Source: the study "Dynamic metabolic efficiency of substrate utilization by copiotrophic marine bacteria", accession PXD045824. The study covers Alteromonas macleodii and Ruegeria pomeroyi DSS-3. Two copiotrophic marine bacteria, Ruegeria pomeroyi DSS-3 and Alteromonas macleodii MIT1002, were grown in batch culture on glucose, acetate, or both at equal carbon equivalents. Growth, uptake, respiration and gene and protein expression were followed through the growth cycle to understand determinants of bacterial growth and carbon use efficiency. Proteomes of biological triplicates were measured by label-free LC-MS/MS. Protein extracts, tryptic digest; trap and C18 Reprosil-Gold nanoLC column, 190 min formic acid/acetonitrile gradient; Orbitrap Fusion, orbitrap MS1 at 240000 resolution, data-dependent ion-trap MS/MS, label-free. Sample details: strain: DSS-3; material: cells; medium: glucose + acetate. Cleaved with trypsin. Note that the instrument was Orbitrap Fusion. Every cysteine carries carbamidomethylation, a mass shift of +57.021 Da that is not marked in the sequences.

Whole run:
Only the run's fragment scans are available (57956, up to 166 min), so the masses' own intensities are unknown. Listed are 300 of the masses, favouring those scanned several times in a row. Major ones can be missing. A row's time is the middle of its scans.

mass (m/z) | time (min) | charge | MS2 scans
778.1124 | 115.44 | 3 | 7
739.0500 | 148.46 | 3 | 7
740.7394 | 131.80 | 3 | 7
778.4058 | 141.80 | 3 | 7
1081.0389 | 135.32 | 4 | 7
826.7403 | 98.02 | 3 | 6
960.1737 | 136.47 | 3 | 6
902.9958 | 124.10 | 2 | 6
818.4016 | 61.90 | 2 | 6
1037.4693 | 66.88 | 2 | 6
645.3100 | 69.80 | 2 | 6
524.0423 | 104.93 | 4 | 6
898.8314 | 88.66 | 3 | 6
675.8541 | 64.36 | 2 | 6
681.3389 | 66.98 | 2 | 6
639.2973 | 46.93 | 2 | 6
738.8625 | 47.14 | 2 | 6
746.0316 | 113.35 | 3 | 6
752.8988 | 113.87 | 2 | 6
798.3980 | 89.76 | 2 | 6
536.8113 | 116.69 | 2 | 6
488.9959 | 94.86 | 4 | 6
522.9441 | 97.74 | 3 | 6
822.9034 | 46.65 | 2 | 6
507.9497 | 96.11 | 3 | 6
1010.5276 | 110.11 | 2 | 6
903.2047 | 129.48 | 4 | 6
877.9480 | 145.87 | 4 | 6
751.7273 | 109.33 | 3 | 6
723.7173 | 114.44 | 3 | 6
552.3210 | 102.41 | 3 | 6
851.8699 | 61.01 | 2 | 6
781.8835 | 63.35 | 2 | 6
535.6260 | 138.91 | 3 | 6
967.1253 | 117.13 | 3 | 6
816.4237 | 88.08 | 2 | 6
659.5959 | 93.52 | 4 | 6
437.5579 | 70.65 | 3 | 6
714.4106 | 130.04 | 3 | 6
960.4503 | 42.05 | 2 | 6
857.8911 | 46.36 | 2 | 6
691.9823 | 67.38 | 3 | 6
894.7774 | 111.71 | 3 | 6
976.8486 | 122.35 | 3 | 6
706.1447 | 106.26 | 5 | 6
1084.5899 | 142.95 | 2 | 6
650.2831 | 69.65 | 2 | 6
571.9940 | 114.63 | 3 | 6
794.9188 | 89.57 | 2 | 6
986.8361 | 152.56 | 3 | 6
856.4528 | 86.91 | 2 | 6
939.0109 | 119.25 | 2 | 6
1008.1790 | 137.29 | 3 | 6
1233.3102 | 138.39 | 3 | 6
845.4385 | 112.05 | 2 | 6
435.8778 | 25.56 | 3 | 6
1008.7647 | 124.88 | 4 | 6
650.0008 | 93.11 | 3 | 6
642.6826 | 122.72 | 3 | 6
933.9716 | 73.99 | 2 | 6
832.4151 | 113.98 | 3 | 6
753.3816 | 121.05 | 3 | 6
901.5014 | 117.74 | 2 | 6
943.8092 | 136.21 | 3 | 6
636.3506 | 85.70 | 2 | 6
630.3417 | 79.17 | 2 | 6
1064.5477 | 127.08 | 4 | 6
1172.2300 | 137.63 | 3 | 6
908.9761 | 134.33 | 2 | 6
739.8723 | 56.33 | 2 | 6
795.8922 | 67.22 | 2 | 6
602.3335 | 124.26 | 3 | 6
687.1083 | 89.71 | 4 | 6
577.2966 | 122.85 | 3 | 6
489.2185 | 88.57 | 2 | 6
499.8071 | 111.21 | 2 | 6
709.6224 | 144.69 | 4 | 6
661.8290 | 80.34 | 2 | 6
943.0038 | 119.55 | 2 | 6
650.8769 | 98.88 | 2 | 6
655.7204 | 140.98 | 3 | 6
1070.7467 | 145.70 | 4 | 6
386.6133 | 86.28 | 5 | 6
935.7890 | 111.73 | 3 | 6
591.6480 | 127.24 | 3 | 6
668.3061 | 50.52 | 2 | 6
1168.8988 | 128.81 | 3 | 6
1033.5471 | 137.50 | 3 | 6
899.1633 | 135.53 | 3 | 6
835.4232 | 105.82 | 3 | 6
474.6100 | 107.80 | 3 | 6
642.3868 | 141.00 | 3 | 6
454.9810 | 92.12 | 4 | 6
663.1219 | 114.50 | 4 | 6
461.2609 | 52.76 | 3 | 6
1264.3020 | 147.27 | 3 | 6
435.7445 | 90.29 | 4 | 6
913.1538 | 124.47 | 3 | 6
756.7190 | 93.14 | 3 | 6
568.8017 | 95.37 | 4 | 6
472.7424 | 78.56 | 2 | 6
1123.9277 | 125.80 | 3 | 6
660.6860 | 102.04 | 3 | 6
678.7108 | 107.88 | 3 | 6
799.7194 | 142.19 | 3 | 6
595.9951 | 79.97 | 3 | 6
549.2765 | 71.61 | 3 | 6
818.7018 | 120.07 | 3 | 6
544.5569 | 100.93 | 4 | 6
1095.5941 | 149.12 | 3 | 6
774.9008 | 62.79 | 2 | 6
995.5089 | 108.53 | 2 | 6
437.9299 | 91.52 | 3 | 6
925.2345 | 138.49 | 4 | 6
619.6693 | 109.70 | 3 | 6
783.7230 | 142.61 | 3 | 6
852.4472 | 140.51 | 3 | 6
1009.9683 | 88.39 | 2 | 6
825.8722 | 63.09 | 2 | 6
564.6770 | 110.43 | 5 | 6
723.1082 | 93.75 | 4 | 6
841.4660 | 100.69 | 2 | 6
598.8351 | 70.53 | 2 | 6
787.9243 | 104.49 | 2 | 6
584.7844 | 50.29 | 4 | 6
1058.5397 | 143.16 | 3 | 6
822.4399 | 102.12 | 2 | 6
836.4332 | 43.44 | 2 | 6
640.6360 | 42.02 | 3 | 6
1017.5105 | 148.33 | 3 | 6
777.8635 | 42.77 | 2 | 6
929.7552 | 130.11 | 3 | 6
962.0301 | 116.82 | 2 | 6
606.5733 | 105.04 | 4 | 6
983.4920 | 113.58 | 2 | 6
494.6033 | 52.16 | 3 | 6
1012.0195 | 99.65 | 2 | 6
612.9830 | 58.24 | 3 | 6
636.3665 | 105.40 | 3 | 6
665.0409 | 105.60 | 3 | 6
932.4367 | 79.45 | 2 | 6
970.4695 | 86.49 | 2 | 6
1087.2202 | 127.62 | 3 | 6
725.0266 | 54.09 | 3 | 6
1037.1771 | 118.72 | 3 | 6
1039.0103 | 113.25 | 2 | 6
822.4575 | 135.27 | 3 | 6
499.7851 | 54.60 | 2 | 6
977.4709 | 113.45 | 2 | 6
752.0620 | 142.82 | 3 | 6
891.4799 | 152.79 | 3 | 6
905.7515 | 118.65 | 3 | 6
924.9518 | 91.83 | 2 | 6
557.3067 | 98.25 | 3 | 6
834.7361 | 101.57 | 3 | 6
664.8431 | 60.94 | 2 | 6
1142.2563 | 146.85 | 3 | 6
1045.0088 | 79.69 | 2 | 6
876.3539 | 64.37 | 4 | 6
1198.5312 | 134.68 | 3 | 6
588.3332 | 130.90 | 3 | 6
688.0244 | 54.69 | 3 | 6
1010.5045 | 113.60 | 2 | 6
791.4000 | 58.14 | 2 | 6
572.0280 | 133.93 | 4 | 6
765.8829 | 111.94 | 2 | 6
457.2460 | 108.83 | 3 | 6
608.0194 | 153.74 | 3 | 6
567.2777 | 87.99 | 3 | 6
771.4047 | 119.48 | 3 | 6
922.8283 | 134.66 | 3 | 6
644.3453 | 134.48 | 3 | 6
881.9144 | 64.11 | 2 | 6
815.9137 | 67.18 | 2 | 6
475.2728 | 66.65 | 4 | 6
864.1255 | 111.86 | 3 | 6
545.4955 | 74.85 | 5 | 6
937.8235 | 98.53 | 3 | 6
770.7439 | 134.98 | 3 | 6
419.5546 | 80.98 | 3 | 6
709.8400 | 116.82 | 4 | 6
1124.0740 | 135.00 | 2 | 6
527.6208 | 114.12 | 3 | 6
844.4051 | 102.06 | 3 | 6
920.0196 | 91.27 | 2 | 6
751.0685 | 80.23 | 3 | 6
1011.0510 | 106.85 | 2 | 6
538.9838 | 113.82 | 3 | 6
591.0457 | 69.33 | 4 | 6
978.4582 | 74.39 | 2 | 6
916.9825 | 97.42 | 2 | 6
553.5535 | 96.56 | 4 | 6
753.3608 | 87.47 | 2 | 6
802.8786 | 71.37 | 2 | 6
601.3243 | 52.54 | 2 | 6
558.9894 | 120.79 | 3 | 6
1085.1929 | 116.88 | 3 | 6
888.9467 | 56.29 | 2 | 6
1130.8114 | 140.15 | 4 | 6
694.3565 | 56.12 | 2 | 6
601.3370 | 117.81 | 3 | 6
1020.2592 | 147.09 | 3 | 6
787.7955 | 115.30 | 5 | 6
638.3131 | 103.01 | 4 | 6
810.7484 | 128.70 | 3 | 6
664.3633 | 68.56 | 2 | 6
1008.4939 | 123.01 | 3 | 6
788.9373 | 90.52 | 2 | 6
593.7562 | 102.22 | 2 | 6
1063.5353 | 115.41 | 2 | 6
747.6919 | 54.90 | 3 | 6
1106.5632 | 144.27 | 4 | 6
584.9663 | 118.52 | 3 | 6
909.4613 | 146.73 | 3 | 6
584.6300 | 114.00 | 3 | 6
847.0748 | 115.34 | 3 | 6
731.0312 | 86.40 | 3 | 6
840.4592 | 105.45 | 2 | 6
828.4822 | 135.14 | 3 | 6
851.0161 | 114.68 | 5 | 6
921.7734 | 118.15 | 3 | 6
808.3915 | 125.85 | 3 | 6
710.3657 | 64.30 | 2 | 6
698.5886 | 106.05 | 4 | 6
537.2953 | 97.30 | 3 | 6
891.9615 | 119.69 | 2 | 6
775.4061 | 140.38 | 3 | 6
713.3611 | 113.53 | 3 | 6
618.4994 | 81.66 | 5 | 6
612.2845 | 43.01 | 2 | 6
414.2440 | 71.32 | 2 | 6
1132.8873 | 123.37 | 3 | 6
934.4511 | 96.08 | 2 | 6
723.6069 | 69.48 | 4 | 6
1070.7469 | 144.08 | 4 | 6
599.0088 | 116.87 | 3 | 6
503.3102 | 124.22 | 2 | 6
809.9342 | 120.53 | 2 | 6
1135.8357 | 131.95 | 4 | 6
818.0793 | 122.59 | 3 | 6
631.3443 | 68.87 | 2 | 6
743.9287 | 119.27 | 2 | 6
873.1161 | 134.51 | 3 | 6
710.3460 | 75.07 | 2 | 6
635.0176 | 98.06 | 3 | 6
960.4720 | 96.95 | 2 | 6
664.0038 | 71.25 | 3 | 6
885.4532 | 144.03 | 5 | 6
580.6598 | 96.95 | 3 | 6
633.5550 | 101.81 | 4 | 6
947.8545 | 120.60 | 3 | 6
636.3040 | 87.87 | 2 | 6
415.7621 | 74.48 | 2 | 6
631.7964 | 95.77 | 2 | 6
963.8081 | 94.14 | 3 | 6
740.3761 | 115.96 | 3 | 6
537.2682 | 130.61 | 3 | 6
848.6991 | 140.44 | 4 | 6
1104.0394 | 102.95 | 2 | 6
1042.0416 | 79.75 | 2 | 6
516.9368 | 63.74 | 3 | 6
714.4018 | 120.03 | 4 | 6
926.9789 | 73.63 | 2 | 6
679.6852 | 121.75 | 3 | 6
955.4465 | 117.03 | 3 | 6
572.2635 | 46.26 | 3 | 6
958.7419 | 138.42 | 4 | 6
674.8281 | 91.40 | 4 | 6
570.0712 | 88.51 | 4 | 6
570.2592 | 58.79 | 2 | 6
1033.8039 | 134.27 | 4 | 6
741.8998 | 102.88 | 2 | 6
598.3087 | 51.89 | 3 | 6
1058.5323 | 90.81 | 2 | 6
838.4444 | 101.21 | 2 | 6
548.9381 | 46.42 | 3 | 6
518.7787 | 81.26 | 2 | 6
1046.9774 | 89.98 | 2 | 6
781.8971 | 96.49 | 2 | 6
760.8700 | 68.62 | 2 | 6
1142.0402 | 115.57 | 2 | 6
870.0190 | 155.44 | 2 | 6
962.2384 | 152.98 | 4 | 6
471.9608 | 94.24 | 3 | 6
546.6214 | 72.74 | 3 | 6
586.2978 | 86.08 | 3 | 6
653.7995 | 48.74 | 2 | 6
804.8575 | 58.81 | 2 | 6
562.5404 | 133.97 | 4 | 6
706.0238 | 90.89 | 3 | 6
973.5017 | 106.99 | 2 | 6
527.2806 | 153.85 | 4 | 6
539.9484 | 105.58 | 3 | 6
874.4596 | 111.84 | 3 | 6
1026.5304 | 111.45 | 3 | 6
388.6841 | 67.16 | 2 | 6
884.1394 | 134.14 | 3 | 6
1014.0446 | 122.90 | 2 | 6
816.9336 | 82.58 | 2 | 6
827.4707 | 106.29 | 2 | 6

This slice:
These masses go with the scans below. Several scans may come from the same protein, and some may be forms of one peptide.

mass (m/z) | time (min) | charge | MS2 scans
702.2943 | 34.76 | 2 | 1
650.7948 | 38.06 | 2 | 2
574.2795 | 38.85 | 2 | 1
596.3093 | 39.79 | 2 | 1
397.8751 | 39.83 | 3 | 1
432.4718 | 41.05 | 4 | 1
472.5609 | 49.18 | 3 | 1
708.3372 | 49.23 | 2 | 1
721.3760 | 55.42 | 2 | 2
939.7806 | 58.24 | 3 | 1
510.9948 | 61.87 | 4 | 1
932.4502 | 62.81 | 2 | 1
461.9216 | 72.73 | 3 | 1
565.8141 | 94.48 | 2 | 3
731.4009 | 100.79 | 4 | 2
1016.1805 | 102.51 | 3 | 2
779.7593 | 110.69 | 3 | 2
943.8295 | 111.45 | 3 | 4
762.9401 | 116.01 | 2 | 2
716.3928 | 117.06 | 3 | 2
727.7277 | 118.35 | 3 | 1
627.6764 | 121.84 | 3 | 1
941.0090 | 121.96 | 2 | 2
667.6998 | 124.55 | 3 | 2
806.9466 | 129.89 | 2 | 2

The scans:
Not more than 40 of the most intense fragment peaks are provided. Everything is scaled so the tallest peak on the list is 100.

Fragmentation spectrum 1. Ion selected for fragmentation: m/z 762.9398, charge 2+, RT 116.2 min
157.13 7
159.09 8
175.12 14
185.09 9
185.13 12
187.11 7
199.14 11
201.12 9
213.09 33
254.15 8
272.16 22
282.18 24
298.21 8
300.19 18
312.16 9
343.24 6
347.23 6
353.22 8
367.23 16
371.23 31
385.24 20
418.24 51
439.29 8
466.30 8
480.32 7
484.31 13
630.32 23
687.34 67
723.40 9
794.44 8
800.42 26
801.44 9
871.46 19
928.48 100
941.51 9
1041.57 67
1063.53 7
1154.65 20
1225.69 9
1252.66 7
Ion assignments:
- y1 +R, 175.12
- y4 +GVS, 418.24
- y6 +PD, 630.32
- y7 +G, 687.34
- y8 +L, 800.42
- y9 +A, 871.46
- y10 +G, 928.48
- y11 +L, 1041.57
- y12 +I, 1154.65
- y13 +A, 1225.69
- b2 +VS, 187.11
- b3 +L, 300.19
- b4 +A, 371.23
- b5 +I, 484.31
- b3-H2O, 282.18
- b4-H2O, 353.22
- b5-H2O, 466.30
- int LA-CO, 157.13
- int PD-CO, 185.09
- int LA, 185.13
- int SL, 201.12
- int PD, 213.09
- int SLA-H2O, 254.15
- int SLA, 272.16
- int LAI, 298.21
- int SLAI, 385.24
Sequences that fit: {"VSLAILGALGPDGVSR": "99%"}
From: Holliday junction branch migration complex subunit RuvA (ruvA, Q5LNT7)
Probable second peptide in the scan: WMAGASTNPDPDVFAYAAATVK [z=3] - y3 347.23, y7 723.40, y8 794.44, y9 941.51, y12 1252.66

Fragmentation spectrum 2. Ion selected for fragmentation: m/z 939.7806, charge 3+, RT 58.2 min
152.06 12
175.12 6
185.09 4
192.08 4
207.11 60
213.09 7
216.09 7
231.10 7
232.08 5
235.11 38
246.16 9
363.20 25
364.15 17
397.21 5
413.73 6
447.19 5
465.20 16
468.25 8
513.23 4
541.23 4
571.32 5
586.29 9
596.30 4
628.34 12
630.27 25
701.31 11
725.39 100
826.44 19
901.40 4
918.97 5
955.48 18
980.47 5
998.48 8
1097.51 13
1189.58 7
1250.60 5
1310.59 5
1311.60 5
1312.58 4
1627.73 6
Ion assignments: none
Sequences that fit: none found

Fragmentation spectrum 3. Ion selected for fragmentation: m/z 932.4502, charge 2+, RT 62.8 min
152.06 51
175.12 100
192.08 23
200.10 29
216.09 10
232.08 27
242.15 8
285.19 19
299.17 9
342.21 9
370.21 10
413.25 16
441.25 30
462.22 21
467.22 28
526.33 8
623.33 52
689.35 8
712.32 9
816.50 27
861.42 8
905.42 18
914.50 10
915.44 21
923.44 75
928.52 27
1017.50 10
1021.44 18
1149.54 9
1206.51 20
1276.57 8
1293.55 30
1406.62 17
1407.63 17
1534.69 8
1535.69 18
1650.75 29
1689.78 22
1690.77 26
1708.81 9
Ion assignments:
- y1 +R, 175.12
- y3 +YE, 467.22
- y4 +R, 623.33
- y7 +NAD, 923.44
- y12(2+), 712.32
- y16(2+), 861.42
- b3 +AAG, 200.10
- b5 +LG, 370.21
- b6 +A, 441.25
- b17, 1689.78
- y7-H2O, 905.42
- y8-NH3, 1021.44
- y10-NH3, 1206.51
- y11-NH3, 1293.55
- y12-NH3, 1406.62
- y14-NH3, 1534.69
- a5, 342.21
- a6, 413.25
- int AGL, 242.15
- int AGLG, 299.17
- y12-NH3 M+1, 1407.63
- b17 M+1, 1690.77
Sequences that fit: {"AAGLGALSGQDNADRYER": "90%"}
From: Sarcosine oxidase, alpha subunit family (SPO1746, Q5LSM1)

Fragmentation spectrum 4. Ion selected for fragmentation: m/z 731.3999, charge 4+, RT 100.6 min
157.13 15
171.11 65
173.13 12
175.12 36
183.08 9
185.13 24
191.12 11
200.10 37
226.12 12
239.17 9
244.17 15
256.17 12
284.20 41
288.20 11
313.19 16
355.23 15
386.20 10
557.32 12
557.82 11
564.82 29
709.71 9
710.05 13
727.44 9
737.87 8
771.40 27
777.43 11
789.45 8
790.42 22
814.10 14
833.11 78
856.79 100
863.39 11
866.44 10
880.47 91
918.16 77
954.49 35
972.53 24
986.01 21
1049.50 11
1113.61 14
Ion assignments:
- y1 +R, 175.12
- y10, 972.53
- y11(2+) +R, 564.82
- y19(2+), 986.01
- y20(3+) +R, 709.71
- y22(3+) +LE, 790.42
- y23(3+) +A, 814.10
- y24(3+) +G, 833.11
- y25(3+) +A, 856.79
- y26(3+) +A, 880.47
- y27(3+) +L, 918.16
- b2 +AV, 171.11
- b3 +L, 284.20
- b4 +A, 355.23
- int LA-CO, 157.13
- int LA, 185.13
- int AAG, 200.10
- int LAA, 256.17
- int LAAG, 313.19
- y20(3+) M+1, 710.05
Sequences that fit: {"AVLAAGALERPIAFANNDRPGIMTAGAVR": "90%"}
From: Sarcosine oxidase, alpha subunit family (SPO1746, Q5LSM1)

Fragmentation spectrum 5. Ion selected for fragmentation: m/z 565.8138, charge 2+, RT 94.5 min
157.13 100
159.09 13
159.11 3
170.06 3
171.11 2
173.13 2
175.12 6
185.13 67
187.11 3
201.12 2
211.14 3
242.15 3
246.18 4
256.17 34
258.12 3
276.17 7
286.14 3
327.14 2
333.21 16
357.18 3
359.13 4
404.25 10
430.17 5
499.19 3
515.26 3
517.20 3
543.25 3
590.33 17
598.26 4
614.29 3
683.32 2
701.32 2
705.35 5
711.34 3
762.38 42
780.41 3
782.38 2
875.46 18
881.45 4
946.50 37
Ion assignments:
- y2 +VK, 246.18
- y3 +S, 333.21
- y4 +A, 404.25
- y5 +W, 590.33
- y6 +D, 705.35
- y7 +G, 762.38
- y8 +L, 875.46
- y9 +A, 946.50
- b2 +AI, 185.13
- b3 +A, 256.17
- b8-H2O, 780.41
- a2, 157.13
- int SV-CO, 159.11
- int LG, 171.11
- int SV, 187.11
- int ALG, 242.15
- int WA, 258.12
- int LGD, 286.14
- int ALGD, 357.18
- int GDW, 359.13
- int GDWA, 430.17
- imm(W), 159.09
Sequences that fit: {"AIALGDWASVK": "99%"}
From: Holliday junction branch migration complex subunit RuvA (ruvA, Q5LNT7)

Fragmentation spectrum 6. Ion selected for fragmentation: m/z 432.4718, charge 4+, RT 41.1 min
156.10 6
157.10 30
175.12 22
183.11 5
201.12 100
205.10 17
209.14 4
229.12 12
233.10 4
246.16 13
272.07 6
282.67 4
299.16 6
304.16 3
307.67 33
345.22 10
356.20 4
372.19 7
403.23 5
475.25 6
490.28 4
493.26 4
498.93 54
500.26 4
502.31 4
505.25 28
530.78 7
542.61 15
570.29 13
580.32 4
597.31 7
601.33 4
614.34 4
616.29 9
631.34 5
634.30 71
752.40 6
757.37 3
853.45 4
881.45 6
Ion assignments:
- y1 +R, 175.12
- y2 +E, 304.16
- y5 +PGR, 614.34
- y5(2+), 307.67
- y6(2+) +E, 372.19
- y8(2+) +LE, 493.26
- y10(2+) +PG, 570.29
- y12(3+) +QR, 475.25
- y13(3+) +A, 498.93
- y14(3+) +M, 542.61
- b2 +TM, 233.10
- y4-NH3, 500.26
- y5-NH3, 597.31
- y5-NH3(2+), 299.16
- a2, 205.10
- int AQR, 356.20
Sequences that fit: {"TMAQRPGLEEPGRER": "99%"}
From: Sarcosine oxidase, alpha subunit family (SPO1746, Q5LSM1)

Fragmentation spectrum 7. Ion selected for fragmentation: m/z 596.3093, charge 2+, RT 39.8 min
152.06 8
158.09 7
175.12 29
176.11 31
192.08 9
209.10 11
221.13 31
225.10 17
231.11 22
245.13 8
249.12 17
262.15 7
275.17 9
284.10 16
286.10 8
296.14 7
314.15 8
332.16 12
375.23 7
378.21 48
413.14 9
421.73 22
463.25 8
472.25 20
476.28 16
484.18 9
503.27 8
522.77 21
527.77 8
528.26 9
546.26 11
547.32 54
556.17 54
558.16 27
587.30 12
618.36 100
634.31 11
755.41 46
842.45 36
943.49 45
Ion assignments:
- y1 +R, 175.12
- y2 +S, 262.15
- y3 +L, 375.23
- y4 +T, 476.28
- y5 +A, 547.32
- y6 +A, 618.36
- y7 +H, 755.41
- y7(2+), 378.21
- y8 +S, 842.45
- y8(2+), 421.73
- y9 +T, 943.49
- y9(2+), 472.25
- y10(2+) +T, 522.77
- b2 +FT, 249.12
- y1-NH3, 158.09
- y2-NH3, 245.13
- y9-H2O(2+), 463.25
- b2-H2O, 231.11
- b3-H2O, 332.16
- b6-H2O(2+), 314.15
- a2, 221.13
- prec-H2O(2+), 587.30
- int HA, 209.10
- int SH, 225.10
- int SHA, 296.14
Sequences that fit: {"FTTSHAATLSR": "99%"}
From: Sarcosine oxidase, alpha subunit family (SPO1746, Q5LSM1)

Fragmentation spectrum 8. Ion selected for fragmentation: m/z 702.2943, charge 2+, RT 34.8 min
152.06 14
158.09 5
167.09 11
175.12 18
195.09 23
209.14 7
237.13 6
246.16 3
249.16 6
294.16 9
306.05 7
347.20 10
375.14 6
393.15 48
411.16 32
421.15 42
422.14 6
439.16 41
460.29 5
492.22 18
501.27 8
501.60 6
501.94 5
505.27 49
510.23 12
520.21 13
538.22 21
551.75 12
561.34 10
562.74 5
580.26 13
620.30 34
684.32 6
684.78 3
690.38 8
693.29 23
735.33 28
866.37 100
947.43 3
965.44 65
Ion assignments:
- y1 +R, 175.12
- y2 +A, 246.16
- y3 +T, 347.20
- y5 +GT, 505.27
- y6 +D, 620.30
- y7 +D, 735.33
- y8 +M, 866.37
- y9 +V, 965.44
- y10(2+) +H, 551.75
- y11(2+) +G, 580.26
- b4, 439.16
- b5 +V, 538.22
- y1-NH3, 158.09
- y9-H2O, 947.43
- b4-H2O, 421.15
- b5-H2O, 520.21
- a4, 411.16
- a5, 510.23
- prec-H2O(2+), 693.29
- int GH-CO, 167.09
- int GH, 195.09
- int HV-CO, 209.14
- int HV, 237.13
- int GHV, 294.16
Sequences that fit: {"EDGHVMDDGTTAR": "99%"}
From: Sarcosine oxidase, alpha subunit family (SPO1746, Q5LSM1)

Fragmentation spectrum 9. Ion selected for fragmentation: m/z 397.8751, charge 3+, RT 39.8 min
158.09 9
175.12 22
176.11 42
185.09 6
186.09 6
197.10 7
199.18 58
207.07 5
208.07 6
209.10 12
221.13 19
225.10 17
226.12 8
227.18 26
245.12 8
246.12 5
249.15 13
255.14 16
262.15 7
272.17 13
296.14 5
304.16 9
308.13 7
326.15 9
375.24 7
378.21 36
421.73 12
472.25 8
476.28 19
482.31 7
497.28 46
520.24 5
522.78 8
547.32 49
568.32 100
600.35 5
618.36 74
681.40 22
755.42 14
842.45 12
The same neutral mass as scan 7, at another charge and at about the same time. Recurring here: that scan's y5, y6, y7, y7(2+), y8, y8(2+), y9(2+) and y10(2+).
Ion assignments:
- y1 +R, 175.12
- y2 +S, 262.15
- y3 +L, 375.24
- y4 +T, 476.28
- y5 +A, 547.32
- y6 +A, 618.36
- y7 +H, 755.42
- y7(2+), 378.21
- y8 +S, 842.45
- y8(2+), 421.73
- y9(2+) +T, 472.25
- y10(2+) +T, 522.78
- y1-NH3, 158.09
- y2-NH3, 245.12
- y6-H2O, 600.35
- a2, 221.13
- int SH-CO, 197.10
- int HA, 209.10
- int SH, 225.10
- int SHA, 296.14
- int TSH-H2O, 308.13
- int TSH, 326.15
Sequences that fit: {"FTTSHAATLSR": "99%"}
From: Sarcosine oxidase, alpha subunit family (SPO1746, Q5LSM1)

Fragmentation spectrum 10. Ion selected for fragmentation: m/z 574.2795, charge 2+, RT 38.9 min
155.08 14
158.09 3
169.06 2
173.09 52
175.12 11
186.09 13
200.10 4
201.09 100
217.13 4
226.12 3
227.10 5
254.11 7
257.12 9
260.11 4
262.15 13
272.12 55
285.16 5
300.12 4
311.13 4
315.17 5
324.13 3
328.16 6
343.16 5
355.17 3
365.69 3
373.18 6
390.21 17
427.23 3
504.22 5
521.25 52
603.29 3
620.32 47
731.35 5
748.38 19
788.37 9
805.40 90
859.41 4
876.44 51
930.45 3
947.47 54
Ion assignments:
- y1 +R, 175.12
- y2 +S, 262.15
- y3 +Q, 390.21
- y4 +M, 521.25
- y5 +V, 620.32
- y6 +Q, 748.38
- y7 +G, 805.40
- y8 +A, 876.44
- y9 +A, 947.47
- b2 +AE, 201.09
- b3 +A, 272.12
- b4 +A, 343.16
- y1-NH3, 158.09
- y3-NH3, 373.18
- y4-NH3, 504.22
- y5-NH3, 603.29
- y6-NH3, 731.35
- y6-H2O(2+), 365.69
- y7-NH3, 788.37
- y8-NH3, 859.41
- y9-NH3, 930.45
- b3-H2O, 254.11
- a2, 173.09
- a4, 315.17
- int GQ, 186.09
- int AAG, 200.10
- int AGQ, 257.12
- int MQ, 260.11
- int GQV, 285.16
- int AAGQ, 328.16
Sequences that fit: {"AEAAGQVMQSR": "99%"}
From: NOL1/NOP2/sun family protein (SPO2037, Q5LRT7)

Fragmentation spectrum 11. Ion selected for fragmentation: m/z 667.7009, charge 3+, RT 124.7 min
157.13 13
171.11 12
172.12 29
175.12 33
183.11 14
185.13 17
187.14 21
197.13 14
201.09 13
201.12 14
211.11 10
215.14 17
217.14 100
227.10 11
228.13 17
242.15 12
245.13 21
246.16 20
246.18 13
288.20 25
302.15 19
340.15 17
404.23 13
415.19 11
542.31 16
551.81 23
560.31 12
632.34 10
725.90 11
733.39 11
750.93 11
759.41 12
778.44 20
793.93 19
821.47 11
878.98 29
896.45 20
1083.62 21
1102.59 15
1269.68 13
Ion assignments:
- y2 +VK, 246.18
- y10, 1083.62
- y10(2+), 542.31
- y12 +AD, 1269.68
- y15(2+) +GFL, 793.93
- y17(2+) +GL, 878.98
- b2 +MI, 245.13
- b3 +G, 302.15
- a2, 217.14
- int GLG, 228.13
Sequences that fit: {"MIGLGFLADGPDRIGEIVK": "90%"}
From: Sarcosine oxidase, alpha subunit family (SPO1746, Q5LSM1)

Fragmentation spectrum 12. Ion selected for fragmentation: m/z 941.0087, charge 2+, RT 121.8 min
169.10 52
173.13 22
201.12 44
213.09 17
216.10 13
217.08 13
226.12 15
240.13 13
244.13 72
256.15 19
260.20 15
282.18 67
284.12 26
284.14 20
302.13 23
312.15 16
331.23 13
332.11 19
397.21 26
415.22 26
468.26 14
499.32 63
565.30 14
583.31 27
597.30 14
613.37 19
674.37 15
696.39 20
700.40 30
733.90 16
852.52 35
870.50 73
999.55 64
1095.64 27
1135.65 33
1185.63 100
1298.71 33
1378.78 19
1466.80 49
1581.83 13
Ion assignments:
- y2 +LK, 260.20
- y3 +A, 331.23
- y5 +PA, 499.32
- y6 +N, 613.37
- y7 +S, 700.40
- y9 +GL, 870.50
- y10 +E, 999.55
- y11 +W, 1185.63
- y12 +L, 1298.71
- y14 +PA, 1466.80
- y14(2+), 733.90
- y15 +D, 1581.83
- b2 +LS, 201.12
- b4 +VD, 415.22
- b6 +PA, 583.31
- b7 +L, 696.39
- b3-H2O, 282.18
- b4-H2O, 397.21
- b6-H2O, 565.30
- a2, 173.13
- int PA, 169.10
- int DP, 213.09
- int PAA, 240.13
- int DPA, 284.12
- int SVD, 302.13
- int VDP, 312.15
- int PALW, 468.26
- int PALWE, 597.30
Sequences that fit: {"LSVDPALWEGLSNPAALK": "99%"}
From: Histidine phosphotransferase ChpT C-terminal domain-containing protein (SPO1983, Q5LRY7)

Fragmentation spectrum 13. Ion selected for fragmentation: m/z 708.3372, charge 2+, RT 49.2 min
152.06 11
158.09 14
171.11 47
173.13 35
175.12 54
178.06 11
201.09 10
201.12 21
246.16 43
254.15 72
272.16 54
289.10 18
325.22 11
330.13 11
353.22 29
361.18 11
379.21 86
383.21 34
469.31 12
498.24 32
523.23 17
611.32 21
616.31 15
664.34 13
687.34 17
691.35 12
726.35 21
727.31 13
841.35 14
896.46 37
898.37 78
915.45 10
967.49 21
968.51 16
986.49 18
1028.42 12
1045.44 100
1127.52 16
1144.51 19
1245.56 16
Ion assignments:
- y1 +R, 175.12
- y3 +AH, 383.21
- y4 +D, 498.24
- y6 +ND, 727.31
- y7 +N, 841.35
- y8 +G, 898.37
- y9 +F, 1045.44
- y9(2+), 523.23
- y10 +V, 1144.51
- y11 +T, 1245.56
- b2 +AV, 171.11
- b3 +T, 272.16
- y1-NH3, 158.09
- y9-NH3, 1028.42
- b3-H2O, 254.15
- b4-H2O, 353.22
- int VT-CO, 173.13
- int VT, 201.12
Sequences that fit: {"AVTVFGNNDDAHR": "99%"}
From: Sarcosine oxidase, alpha subunit family (SPO1746, Q5LSM1)
Probable second peptide in the scan: EAEVAEVAPESGAR [z=2] - b2 201.09, y2 246.16, b3 330.13, y6 616.31, y7 687.34, y9 915.45, y10 986.49

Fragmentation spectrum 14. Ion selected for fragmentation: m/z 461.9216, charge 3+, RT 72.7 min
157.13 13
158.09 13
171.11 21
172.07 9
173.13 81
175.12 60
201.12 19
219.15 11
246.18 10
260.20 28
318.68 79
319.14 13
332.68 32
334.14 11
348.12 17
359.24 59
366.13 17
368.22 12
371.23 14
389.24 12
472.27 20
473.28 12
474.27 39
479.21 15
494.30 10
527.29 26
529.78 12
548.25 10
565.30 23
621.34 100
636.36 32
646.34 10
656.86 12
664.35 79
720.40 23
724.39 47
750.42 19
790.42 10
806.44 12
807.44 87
Ion assignments:
- y1 +R, 175.12
- y3 +AL, 359.24
- y4 +D, 474.27
- y5 +F, 621.34
- y6 +V, 720.40
- y11(2+), 656.86
- b5, 527.29
- b6 +H, 664.35
- b6(2+), 332.68
- y1-NH3, 158.09
- b6-H2O, 646.34
- a6, 636.36
- int FDA, 334.14
Sequences that fit: {"AALRDHVFDALR": "99%"}
From: NOL1/NOP2/sun family protein (SPO2037, Q5LRT7)

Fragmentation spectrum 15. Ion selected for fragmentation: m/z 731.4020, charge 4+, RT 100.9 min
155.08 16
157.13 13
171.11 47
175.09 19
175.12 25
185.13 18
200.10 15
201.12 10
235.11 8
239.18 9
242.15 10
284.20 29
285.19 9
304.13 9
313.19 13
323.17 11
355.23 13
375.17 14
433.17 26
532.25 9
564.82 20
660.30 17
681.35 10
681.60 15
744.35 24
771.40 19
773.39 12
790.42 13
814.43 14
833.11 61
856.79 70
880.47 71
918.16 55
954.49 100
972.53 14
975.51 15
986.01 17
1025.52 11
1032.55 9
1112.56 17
Same precursor as scan 4 and at about the same time. Recurring here: that scan's y10, y11(2+), y19(2+), y22(3+), y24(3+), y25(3+), y26(3+) and y27(3+).
Ion assignments:
- y1 +R, 175.12
- y10, 972.53
- y11(2+) +R, 564.82
- y19(2+), 986.01
- y22(3+) +LER, 790.42
- y24(3+) +GA, 833.11
- y25(3+) +A, 856.79
- y26(3+) +A, 880.47
- y27(3+) +L, 918.16
- b2 +AV, 171.11
- b3 +L, 284.20
- b4 +A, 355.23
- int PG, 155.08
- int LA-CO, 157.13
- int LA, 185.13
- int AAG, 200.10
- int GAL, 242.15
- int LAAG, 313.19
Sequences that fit: {"AVLAAGALERPIAFANNDRPGIMTAGAVR": "90%"}
From: Sarcosine oxidase, alpha subunit family (SPO1746, Q5LSM1)

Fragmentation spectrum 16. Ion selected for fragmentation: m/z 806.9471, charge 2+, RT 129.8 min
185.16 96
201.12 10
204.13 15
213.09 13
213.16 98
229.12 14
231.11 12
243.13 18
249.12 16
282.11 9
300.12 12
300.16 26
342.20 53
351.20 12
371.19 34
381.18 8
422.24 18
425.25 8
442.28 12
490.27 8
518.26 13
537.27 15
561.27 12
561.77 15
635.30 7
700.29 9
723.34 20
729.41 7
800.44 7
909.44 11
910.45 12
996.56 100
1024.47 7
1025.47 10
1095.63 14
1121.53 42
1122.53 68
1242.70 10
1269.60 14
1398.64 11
Ion assignments:
- y4, 442.28
- y7 +GMV, 729.41
- y8 +A, 800.44
- y10 +PV, 996.56
- y11 +V, 1095.63
- y12 +F, 1242.70
- b2 +DI, 229.12
- b3 +A, 300.16
- b4 +A, 371.19
- b5 +F, 518.26
- y4-NH3, 425.25
- y10-NH3(2+), 490.27
- a2, 201.12
Sequences that fit: {"DIAAFVPVAGMVPGLR": "99%"}
From: Sarcosine oxidase, alpha subunit family (SPO1746, Q5LSM1)
Probable second peptide in the scan: VLEFPDSVWDAFGK [z=2] - y2 204.13, b2 213.16, b3 342.20, y3 351.20, y4 422.24, y5 537.27, y6 723.34, y8 909.44, y9 1024.47, y10 1121.53

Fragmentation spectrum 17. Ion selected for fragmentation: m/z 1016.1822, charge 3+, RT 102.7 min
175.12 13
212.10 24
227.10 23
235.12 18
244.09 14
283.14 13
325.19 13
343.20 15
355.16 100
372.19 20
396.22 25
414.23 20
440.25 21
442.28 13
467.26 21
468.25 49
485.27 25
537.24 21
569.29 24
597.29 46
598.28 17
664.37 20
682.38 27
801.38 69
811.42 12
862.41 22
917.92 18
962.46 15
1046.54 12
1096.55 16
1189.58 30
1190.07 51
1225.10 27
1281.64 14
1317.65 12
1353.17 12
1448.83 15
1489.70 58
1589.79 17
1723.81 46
Ion assignments:
- y1 +R, 175.12
- y10, 1046.54
- y14, 1489.70
- y16 +PH, 1723.81
- y16(2+), 862.41
- y21(2+), 1096.55
- y23(2+) +GE, 1189.58
- y24(2+) +A, 1225.10
- y25(2+) +L, 1281.64
- b4, 343.20
- b5 +A, 414.23
- b6 +A, 485.27
- y7-H2O(2+), 372.19
- y17-NH3(2+), 917.92
- b3-H2O, 212.10
- b4-H2O, 325.19
- b5-H2O, 396.22
- b6-H2O, 467.26
- int PH, 235.12
- int GEG, 244.09
- y23(2+) M+1, 1190.07
Sequences that fit: {"ASAIAALAGEGIVAQPHPACDTALEVTEGAR": "90%"}
From: NOL1/NOP2/sun family protein (SPO2037, Q5LRT7)

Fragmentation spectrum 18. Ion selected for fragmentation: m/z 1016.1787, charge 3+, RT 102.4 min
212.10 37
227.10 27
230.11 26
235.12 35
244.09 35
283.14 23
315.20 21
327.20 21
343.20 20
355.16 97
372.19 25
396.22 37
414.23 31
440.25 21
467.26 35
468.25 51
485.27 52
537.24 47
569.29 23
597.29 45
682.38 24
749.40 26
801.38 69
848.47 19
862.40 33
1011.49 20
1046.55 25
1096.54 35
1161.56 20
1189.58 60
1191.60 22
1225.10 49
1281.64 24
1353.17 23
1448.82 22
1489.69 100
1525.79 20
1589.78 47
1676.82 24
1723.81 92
The same precursor as scan 17 and at about the same time. Recurring here: that scan's y10, y14, y16, y16(2+), y21(2+), y23(2+), y24(2+) and y25(2+).
Ion assignments:
- y10, 1046.55
- y11 +D, 1161.56
- y14 +PAC, 1489.69
- y16 +PH, 1723.81
- y16(2+), 862.40
- y19(2+) +VAQ, 1011.49
- y21(2+) +GI, 1096.54
- y23(2+) +GE, 1189.58
- y24(2+) +A, 1225.10
- y25(2+) +L, 1281.64
- b3 +ASA, 230.11
- b4 +I, 343.20
- b5 +A, 414.23
- b6 +A, 485.27
- y7-H2O(2+), 372.19
- b3-H2O, 212.10
- b5-H2O, 396.22
- b6-H2O, 467.26
- a4, 315.20
- int PH, 235.12
- int GEG, 244.09
- int AIAA, 327.20
Sequences that fit: {"ASAIAALAGEGIVAQPHPACDTALEVTEGAR": "90%"}
From: NOL1/NOP2/sun family protein (SPO2037, Q5LRT7)

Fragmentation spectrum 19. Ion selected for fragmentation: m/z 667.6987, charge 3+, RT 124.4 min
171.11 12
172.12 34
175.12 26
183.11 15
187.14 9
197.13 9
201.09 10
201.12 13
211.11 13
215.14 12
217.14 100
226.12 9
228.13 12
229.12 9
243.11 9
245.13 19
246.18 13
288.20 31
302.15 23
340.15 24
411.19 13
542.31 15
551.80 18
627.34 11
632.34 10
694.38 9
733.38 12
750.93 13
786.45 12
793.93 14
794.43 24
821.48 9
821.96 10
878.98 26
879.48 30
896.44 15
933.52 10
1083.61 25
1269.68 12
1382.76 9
The same precursor as scan 11 and at about the same time. The peaks in common include that scan's b2, b3, y2, y10, y10(2+), y12, y15(2+) and y17(2+).
Ion assignments:
- y2 +VK, 246.18
- y10, 1083.61
- y10(2+), 542.31
- y12 +AD, 1269.68
- y13 +L, 1382.76
- y15(2+) +GF, 793.93
- y17(2+) +GL, 878.98
- b2 +MI, 245.13
- b3 +G, 302.15
- a2, 217.14
- int GLG, 228.13
- y15(2+) M+1, 794.43
- y17(2+) M+1, 879.48
Sequences that fit: {"MIGLGFLADGPDRIGEIVK": "90%"}
From: Sarcosine oxidase, alpha subunit family (SPO1746, Q5LSM1)

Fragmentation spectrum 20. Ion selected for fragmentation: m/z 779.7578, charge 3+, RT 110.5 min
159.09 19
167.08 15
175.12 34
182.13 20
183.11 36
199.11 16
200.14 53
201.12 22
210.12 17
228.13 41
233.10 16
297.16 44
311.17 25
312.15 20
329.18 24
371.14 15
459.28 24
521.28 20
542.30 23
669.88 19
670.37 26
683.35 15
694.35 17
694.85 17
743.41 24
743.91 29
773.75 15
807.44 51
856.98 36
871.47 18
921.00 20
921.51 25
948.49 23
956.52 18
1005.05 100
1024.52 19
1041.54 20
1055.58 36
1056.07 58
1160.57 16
Ion assignments:
- y1 +R, 175.12
- y4 +AGR, 459.28
- y10, 1041.54
- y10(2+), 521.28
- y13(2+) +ALL, 669.88
- y14(2+) +F, 743.41
- y15(2+) +Q, 807.44
- y16(2+) +V, 856.98
- y17(2+) +Q, 921.00
- y18(2+) +A, 956.52
- y19(2+) +P, 1005.05
- y19(3+), 670.37
- y20(2+) +T, 1055.58
- b2 +QV, 228.13
- b3 +T, 329.18
- y10-NH3, 1024.52
- b2-H2O, 210.12
- b3-H2O, 311.17
- b3-NH3, 312.15
- a2, 200.14
- prec-H2O(3+), 773.75
- int VT-H2O, 183.11
- int TP, 199.11
- int VT, 201.12
- int PAQ, 297.16
- y17(2+) M+1, 921.51
- y20(2+) M+1, 1056.07
Sequences that fit: {"QVTPAQVQFALLPAVAEDAGRR": "99%"}
From: Histidine phosphotransferase ChpT C-terminal domain-containing protein (SPO1983, Q5LRY7)

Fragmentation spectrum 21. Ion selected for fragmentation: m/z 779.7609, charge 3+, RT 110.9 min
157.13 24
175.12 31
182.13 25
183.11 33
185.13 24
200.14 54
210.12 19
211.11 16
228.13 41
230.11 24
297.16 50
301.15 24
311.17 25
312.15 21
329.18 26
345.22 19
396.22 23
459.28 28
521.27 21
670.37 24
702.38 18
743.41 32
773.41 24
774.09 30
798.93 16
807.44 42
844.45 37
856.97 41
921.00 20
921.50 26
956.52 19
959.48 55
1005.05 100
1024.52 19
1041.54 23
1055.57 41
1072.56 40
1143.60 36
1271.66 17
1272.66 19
Same precursor as scan 20 and at about the same time. Shared peaks include scan 20's y14(2+), y15(2+), y16(2+), y17(2+), y18(2+), y19(2+), y19(3+) and y20(2+).
Ion assignments:
- y1 +R, 175.12
- y4 +AGR, 459.28
- y10, 1041.54
- y10(2+), 521.27
- y14(2+), 743.41
- y15(2+) +Q, 807.44
- y16(2+) +V, 856.97
- y17(2+) +Q, 921.00
- y18(2+) +A, 956.52
- y19(2+) +P, 1005.05
- y19(3+), 670.37
- y20(2+) +T, 1055.57
- b2 +QV, 228.13
- b3 +T, 329.18
- y10-NH3, 1024.52
- y15-NH3(2+), 798.93
- b2-H2O, 210.12
- b2-NH3, 211.11
- b3-H2O, 311.17
- b3-NH3, 312.15
- a2, 200.14
- prec-NH3(3+), 774.09
- int AL-CO, 157.13
- int AL, 185.13
- int PAQ, 297.16
- int PAQV, 396.22
- y17(2+) M+1, 921.50
Sequences that fit: {"QVTPAQVQFALLPAVAEDAGRR": "90%"}
From: Histidine phosphotransferase ChpT C-terminal domain-containing protein (SPO1983, Q5LRY7)

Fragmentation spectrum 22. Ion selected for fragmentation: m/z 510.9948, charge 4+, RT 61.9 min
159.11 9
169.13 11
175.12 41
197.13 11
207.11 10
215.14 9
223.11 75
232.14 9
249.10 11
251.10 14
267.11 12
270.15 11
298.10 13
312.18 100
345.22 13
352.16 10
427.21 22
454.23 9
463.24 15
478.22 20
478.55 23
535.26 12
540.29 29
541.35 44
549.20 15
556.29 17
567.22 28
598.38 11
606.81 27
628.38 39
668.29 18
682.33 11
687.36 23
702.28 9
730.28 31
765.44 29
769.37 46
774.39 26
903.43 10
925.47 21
Ion assignments:
- y1 +R, 175.12
- y2 +G, 232.14
- y3 +L, 345.22
- y5 +PV, 541.35
- y6 +S, 628.38
- y7 +H, 765.44
- y8 +C, 925.47
- y8(2+), 463.24
- y10(2+) +SV, 556.29
- y11(2+) +T, 606.81
- b2 +EH, 267.11
- b5 +DQG, 567.22
- b6 +Y, 730.28
- y8-H2O(2+), 454.23
- b2-H2O, 249.10
- b5-H2O, 549.20
- a6, 702.28
- int CH, 298.10
Sequences that fit: {"EHDQGYVTSVCHSPVLGR": "99%"}
From: Sarcosine oxidase, alpha subunit family (SPO1746, Q5LSM1)
Probable second peptide in the scan: VPGGGTCESFLDHR [z=3] - b2 197.13, y2 312.18, y3 427.21, y4 540.29, y5 687.36, y6 774.39, y7 903.43

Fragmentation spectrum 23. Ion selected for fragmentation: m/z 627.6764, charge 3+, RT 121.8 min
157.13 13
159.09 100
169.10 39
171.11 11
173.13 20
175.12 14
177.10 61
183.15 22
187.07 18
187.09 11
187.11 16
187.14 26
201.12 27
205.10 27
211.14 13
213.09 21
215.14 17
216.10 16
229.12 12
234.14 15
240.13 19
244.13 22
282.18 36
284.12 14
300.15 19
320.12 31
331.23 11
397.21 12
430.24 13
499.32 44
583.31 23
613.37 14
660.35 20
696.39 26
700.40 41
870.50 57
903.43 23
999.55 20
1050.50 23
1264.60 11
The same neutral mass as scan 12, at another charge and at about the same time. Shared peaks include that scan's b6, b7, y3, y5, y6, y7, y9 and y10.
Ion assignments:
- y3 +ALK, 331.23
- y5 +PA, 499.32
- y6 +N, 613.37
- y7 +S, 700.40
- y9 +GL, 870.50
- y10 +E, 999.55
- b2 +LS, 201.12
- b6, 583.31
- b7 +L, 696.39
- b3-H2O, 282.18
- b4-H2O, 397.21
- a2, 173.13
- int PA, 169.10
- int GL, 171.11
- int EG, 187.07
- int SV, 187.11
- int DP, 213.09
- int PAA, 240.13
- int DPA, 284.12
- int EGL, 300.15
- imm(W), 159.09
Sequences that fit: {"LSVDPALWEGLSNPAALK": "99%"}
From: Histidine phosphotransferase ChpT C-terminal domain-containing protein (SPO1983, Q5LRY7)

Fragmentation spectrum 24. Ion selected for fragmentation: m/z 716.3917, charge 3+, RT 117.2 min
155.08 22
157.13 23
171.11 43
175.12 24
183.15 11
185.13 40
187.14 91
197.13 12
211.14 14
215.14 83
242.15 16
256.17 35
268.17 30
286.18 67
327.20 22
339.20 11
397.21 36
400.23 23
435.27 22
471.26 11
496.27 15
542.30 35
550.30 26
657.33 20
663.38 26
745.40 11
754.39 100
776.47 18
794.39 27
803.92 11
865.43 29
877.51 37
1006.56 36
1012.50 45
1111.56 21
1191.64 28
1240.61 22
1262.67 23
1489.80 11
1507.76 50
Ion assignments:
- y1 +R, 175.12
- y3 +PQ, 400.23
- y4 +A, 471.26
- y5 +A, 542.30
- y6 +D, 657.33
- y7 +H, 794.39
- y8 +A, 865.43
- y9 +F, 1012.50
- y10 +V, 1111.56
- y11 +E, 1240.61
- y14 +PGI, 1507.76
- y14(2+), 754.39
- y15(2+) +V, 803.92
- b2 +TL, 215.14
- b3 +A, 286.18
- b2-H2O, 197.13
- b3-H2O, 268.17
- b9-H2O, 776.47
- a2, 187.14
- int PG, 155.08
- int LA-CO, 157.13
- int AV, 171.11
- int LA, 185.13
- int AAV, 242.15
- int ALA, 256.17
- int ALAA, 327.20
- int AAVP, 339.20
- int PGIE, 397.21
- int PGIEV, 496.27
Sequences that fit: {"TLALAAVPGIEVFAHDAAPQR": "99%"}
From: NOL1/NOP2/sun family protein (SPO2037, Q5LRT7)

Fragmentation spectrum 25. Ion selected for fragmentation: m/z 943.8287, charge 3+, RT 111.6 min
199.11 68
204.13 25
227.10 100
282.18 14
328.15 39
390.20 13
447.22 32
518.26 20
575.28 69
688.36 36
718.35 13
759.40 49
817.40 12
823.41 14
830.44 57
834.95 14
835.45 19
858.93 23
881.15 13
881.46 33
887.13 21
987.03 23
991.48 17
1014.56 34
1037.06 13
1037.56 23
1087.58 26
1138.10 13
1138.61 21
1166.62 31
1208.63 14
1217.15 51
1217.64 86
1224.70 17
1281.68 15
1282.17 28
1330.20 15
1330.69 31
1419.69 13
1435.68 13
Ion assignments:
- y2 +GK, 204.13
- y4 +GE, 390.20
- y5 +G, 447.22
- y6 +A, 518.26
- y7 +G, 575.28
- y8 +L, 688.36
- y9 +A, 759.40
- y10 +A, 830.44
- y12 +AI, 1014.56
- y14 +PI, 1224.70
- y18(2+), 834.95
- y21(2+) +TFR, 1037.06
- y22(2+) +T, 1087.58
- y23(2+) +T, 1138.10
- y24(2+) +G, 1166.62
- y25(2+) +T, 1217.15
- y27(3+) +PE, 887.13
- y25-NH3(2+), 1208.63
- int PE-CO, 199.11
- int PE, 227.10
- int PIA, 282.18
- int PET, 328.15
- y18(2+) M+1, 835.45
- y21(2+) M+1, 1037.56
- y23(2+) M+1, 1138.61
- y25(2+) M+1, 1217.64
Sequences that fit: {"GIPETGTTTFRPPYSPIAIAALGAGGEGK": "99%"}
From: Sarcosine oxidase, alpha subunit family (SPO1746, Q5LSM1)

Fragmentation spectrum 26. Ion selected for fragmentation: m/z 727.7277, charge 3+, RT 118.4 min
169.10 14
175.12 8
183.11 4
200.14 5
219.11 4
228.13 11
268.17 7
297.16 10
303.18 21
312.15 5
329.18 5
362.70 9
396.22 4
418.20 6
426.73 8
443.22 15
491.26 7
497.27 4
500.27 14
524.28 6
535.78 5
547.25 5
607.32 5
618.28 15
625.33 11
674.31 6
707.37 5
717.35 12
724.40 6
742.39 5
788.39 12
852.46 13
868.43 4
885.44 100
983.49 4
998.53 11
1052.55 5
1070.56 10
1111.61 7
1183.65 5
Against scan 20, the neutral mass is about 156.09 Da lighter. Recurring here: that scan's b2, b3 and y1. Shifted by that mass, divided by the ion's charge: scan 20's y10 to 885.44 (y9 here), y10(2+) to 443.22 (y9(2+) here).
Ion assignments:
- y1 +R, 175.12
- y3 +AG, 303.18
- y4 +D, 418.20
- y5 +E, 547.25
- y6 +A, 618.28
- y7 +V, 717.35
- y8 +A, 788.39
- y9 +P, 885.44
- y9(2+), 443.22
- y10 +L, 998.53
- y11 +L, 1111.61
- b2 +QV, 228.13
- b3 +T, 329.18
- b5 +PA, 497.27
- b6 +Q, 625.33
- b7 +V, 724.40
- b8 +Q, 852.46
- b10 +FA, 1070.56
- b11 +L, 1183.65
- b3-NH3, 312.15
- b6-H2O, 607.32
- b7-NH3, 707.37
- b10-H2O, 1052.55
- a2, 200.14
- int PA, 169.10
- int FA, 219.11
- int PAV, 268.17
- int PAQ, 297.16
- int PAQV, 396.22
- int PAQVQ, 524.28
Sequences that fit: {"QVTPAQVQFALLPAVAEDAGR": "99%"}
From: Histidine phosphotransferase ChpT C-terminal domain-containing protein (SPO1983, Q5LRY7)

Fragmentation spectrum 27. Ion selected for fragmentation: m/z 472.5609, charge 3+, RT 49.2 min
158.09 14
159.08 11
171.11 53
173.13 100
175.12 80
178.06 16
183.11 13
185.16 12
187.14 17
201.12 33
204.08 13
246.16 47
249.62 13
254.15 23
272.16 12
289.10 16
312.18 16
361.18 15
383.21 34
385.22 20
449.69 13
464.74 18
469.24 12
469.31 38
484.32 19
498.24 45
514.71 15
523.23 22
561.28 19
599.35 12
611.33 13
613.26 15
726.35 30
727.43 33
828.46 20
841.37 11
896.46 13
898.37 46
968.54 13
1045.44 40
The same neutral mass as scan 13, in a different charge state and at about the same time. The peaks in common include that scan's b2, b3, y1, y3, y4, y8, y9 and y9(2+).
Ion assignments:
- y1 +R, 175.12
- y2 +H, 312.18
- y3 +A, 383.21
- y4 +D, 498.24
- y4(2+), 249.62
- y5 +D, 613.26
- y8 +GNN, 898.37
- y8(2+), 449.69
- y9 +F, 1045.44
- y9(2+), 523.23
- b2 +AV, 171.11
- b3 +T, 272.16
- y1-NH3, 158.09
- y9-NH3(2+), 514.71
- b3-H2O, 254.15
- int VT-CO, 173.13
- int VT-H2O, 183.11
- int VT, 201.12
Sequences that fit: {"AVTVFGNNDDAHR": "99%"}
From: Sarcosine oxidase, alpha subunit family (SPO1746, Q5LSM1)

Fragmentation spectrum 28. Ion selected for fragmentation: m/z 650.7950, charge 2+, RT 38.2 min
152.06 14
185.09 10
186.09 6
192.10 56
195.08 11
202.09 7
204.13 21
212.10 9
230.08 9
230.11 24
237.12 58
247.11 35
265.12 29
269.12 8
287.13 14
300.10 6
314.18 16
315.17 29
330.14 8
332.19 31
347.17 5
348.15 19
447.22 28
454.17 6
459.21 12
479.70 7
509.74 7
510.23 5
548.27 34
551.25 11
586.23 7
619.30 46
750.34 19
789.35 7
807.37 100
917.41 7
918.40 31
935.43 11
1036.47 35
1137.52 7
Ion assignments:
- y2 +GK, 204.13
- y3 +Q, 332.19
- y4 +D, 447.22
- y5 +T, 548.27
- y6 +A, 619.30
- y7 +M, 750.34
- y8 +G, 807.37
- y9 +Q, 935.43
- y10 +T, 1036.47
- y11 +T, 1137.52
- b2 +YT, 265.12
- y3-H2O, 314.18
- y3-NH3, 315.17
- y8-H2O, 789.35
- y9-H2O, 917.41
- y9-NH3, 918.40
- y9-H2O(2+), 459.21
- y10-H2O(2+), 509.74
- y10-NH3(2+), 510.23
- b2-H2O, 247.11
- b3-H2O, 348.15
- a2, 237.12
- int QG, 186.09
- int TQ-H2O, 212.10
- int TQ, 230.11
- int TQG-H2O, 269.12
- int TQG, 287.13
Sequences that fit: {"YTTQGMATDQGK": "99%"}
From: Sarcosine oxidase, alpha subunit family (SPO1746, Q5LSM1)

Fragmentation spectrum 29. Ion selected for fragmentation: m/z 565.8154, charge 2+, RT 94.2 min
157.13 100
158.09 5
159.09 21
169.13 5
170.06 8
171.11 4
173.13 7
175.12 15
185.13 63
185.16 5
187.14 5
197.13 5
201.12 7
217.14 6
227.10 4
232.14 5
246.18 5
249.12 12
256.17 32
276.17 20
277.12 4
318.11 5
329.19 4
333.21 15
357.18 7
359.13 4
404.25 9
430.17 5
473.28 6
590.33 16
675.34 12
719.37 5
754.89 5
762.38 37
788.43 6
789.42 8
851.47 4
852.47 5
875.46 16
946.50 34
Same precursor as scan 5 and at about the same time. Recurring here: scan 5's b3, y2, y3, y4, y5, y7, y8 and y9.
Ion assignments:
- y2 +VK, 246.18
- y3 +S, 333.21
- y4 +A, 404.25
- y5 +W, 590.33
- y7 +GD, 762.38
- y8 +L, 875.46
- y9 +A, 946.50
- b2 +AI, 185.13
- b3 +A, 256.17
- a2, 157.13
- int LG, 171.11
- int ALGD, 357.18
- int GDW, 359.13
- int GDWA, 430.17
- imm(W), 159.09
Sequences that fit: {"AIALGDWASVK": "99%"}
From: Holliday junction branch migration complex subunit RuvA (ruvA, Q5LNT7)

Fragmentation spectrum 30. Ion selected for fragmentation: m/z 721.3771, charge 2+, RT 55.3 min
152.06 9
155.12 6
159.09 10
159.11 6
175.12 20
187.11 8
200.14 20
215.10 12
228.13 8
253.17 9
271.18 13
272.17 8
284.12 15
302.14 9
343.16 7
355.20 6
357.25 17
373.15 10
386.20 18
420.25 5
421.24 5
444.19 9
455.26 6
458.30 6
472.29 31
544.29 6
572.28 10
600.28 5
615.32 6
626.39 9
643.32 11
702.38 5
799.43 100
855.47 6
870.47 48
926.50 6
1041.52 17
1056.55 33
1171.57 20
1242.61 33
Ion assignments:
- y1 +R, 175.12
- y4 +PVT, 472.29
- y6 +TE, 702.38
- y7 +P, 799.43
- y8 +A, 870.47
- y9 +W, 1056.55
- y10 +D, 1171.57
- y11 +A, 1242.61
- b2 +AK, 200.14
- b3 +A, 271.18
- b4 +D, 386.20
- b5 +W, 572.28
- b6 +A, 643.32
- y4-NH3, 455.26
- b3-H2O, 253.17
- a5, 544.29
- int ADW, 373.15
- int ADWA, 444.19
- imm(W), 159.09
Sequences that fit: {"AKADWAPTEPVTR": "99%"}
From: Histidine phosphotransferase ChpT C-terminal domain-containing protein (SPO1983, Q5LRY7)

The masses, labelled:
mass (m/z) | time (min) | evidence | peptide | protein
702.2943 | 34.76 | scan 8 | EDGHVMDDGTTAR | Sarcosine oxidase, alpha subunit family (Q5LSM1)
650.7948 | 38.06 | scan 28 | YTTQGMATDQGK | Sarcosine oxidase, alpha subunit family (Q5LSM1)
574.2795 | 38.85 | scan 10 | AEAAGQVMQSR | NOL1/NOP2/sun family protein (Q5LRT7)
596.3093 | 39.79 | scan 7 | FTTSHAATLSR | Sarcosine oxidase, alpha subunit family (Q5LSM1)
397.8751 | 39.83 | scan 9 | FTTSHAATLSR | Sarcosine oxidase, alpha subunit family (Q5LSM1)
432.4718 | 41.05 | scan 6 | TMAQRPGLEEPGRER | Sarcosine oxidase, alpha subunit family (Q5LSM1)
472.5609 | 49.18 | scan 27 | AVTVFGNNDDAHR | Sarcosine oxidase, alpha subunit family (Q5LSM1)
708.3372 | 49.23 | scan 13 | AVTVFGNNDDAHR | Sarcosine oxidase, alpha subunit family (Q5LSM1)
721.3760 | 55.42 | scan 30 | AKADWAPTEPVTR | Histidine phosphotransferase ChpT C-terminal domain-containing protein (Q5LRY7)
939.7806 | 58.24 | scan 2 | not assigned | -
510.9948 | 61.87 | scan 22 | EHDQGYVTSVCHSPVLGR | Sarcosine oxidase, alpha subunit family (Q5LSM1)
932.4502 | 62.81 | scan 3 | AAGLGALSGQDNADRYER | Sarcosine oxidase, alpha subunit family (Q5LSM1)
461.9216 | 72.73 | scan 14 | AALRDHVFDALR | NOL1/NOP2/sun family protein (Q5LRT7)
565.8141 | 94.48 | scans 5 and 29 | AIALGDWASVK | ruvA
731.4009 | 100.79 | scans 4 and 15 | AVLAAGALERPIAFANNDRPGIMTAGAVR | Sarcosine oxidase, alpha subunit family (Q5LSM1)
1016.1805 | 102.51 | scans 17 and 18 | ASAIAALAGEGIVAQPHPACDTALEVTEGAR | NOL1/NOP2/sun family protein (Q5LRT7)
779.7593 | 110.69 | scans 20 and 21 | QVTPAQVQFALLPAVAEDAGRR | Histidine phosphotransferase ChpT C-terminal domain-containing protein (Q5LRY7)
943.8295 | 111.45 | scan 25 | GIPETGTTTFRPPYSPIAIAALGAGGEGK | Sarcosine oxidase, alpha subunit family (Q5LSM1)
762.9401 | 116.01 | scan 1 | VSLAILGALGPDGVSR | ruvA
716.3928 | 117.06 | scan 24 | TLALAAVPGIEVFAHDAAPQR | NOL1/NOP2/sun family protein (Q5LRT7)
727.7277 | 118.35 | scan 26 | QVTPAQVQFALLPAVAEDAGR | Histidine phosphotransferase ChpT C-terminal domain-containing protein (Q5LRY7)
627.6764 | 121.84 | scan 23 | LSVDPALWEGLSNPAALK | Histidine phosphotransferase ChpT C-terminal domain-containing protein (Q5LRY7)
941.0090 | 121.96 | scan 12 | LSVDPALWEGLSNPAALK | Histidine phosphotransferase ChpT C-terminal domain-containing protein (Q5LRY7)
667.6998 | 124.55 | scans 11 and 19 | MIGLGFLADGPDRIGEIVK | Sarcosine oxidase, alpha subunit family (Q5LSM1)
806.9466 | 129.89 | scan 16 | DIAAFVPVAGMVPGLR | Sarcosine oxidase, alpha subunit family (Q5LSM1)

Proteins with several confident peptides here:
- Scans 1, 5 and 29: 2 peptides of Holliday junction branch migration complex subunit RuvA (ruvA, Q5LNT7). These scans cover residues 85-111 of its 224 residues.
- Scans 3, 4, 6, 7, 8, 9, 11, 13, 15, 16, 19, 22, 25, 27 and 28: 11 peptides of Sarcosine oxidase, alpha subunit family (SPO1746, Q5LSM1). These scans cover residues 144-161, 280-308, 321-333, 422-437, 527-538, 555-583, 590-600, 685-697, 869-883 and 912-948 of its 977 residues.
- Scans 10, 14, 17, 18 and 24: 4 peptides of NOL1/NOP2/sun family protein (SPO2037, Q5LRT7). These scans cover residues 43-54, 133-143, 158-188 and 234-254 of its 391 residues.
- Scans 12, 20, 21, 23, 26 and 30: 4 peptides of Histidine phosphotransferase ChpT C-terminal domain-containing protein (SPO1983, Q5LRY7). These scans cover residues 92-104 and 145-184 of its 198 residues.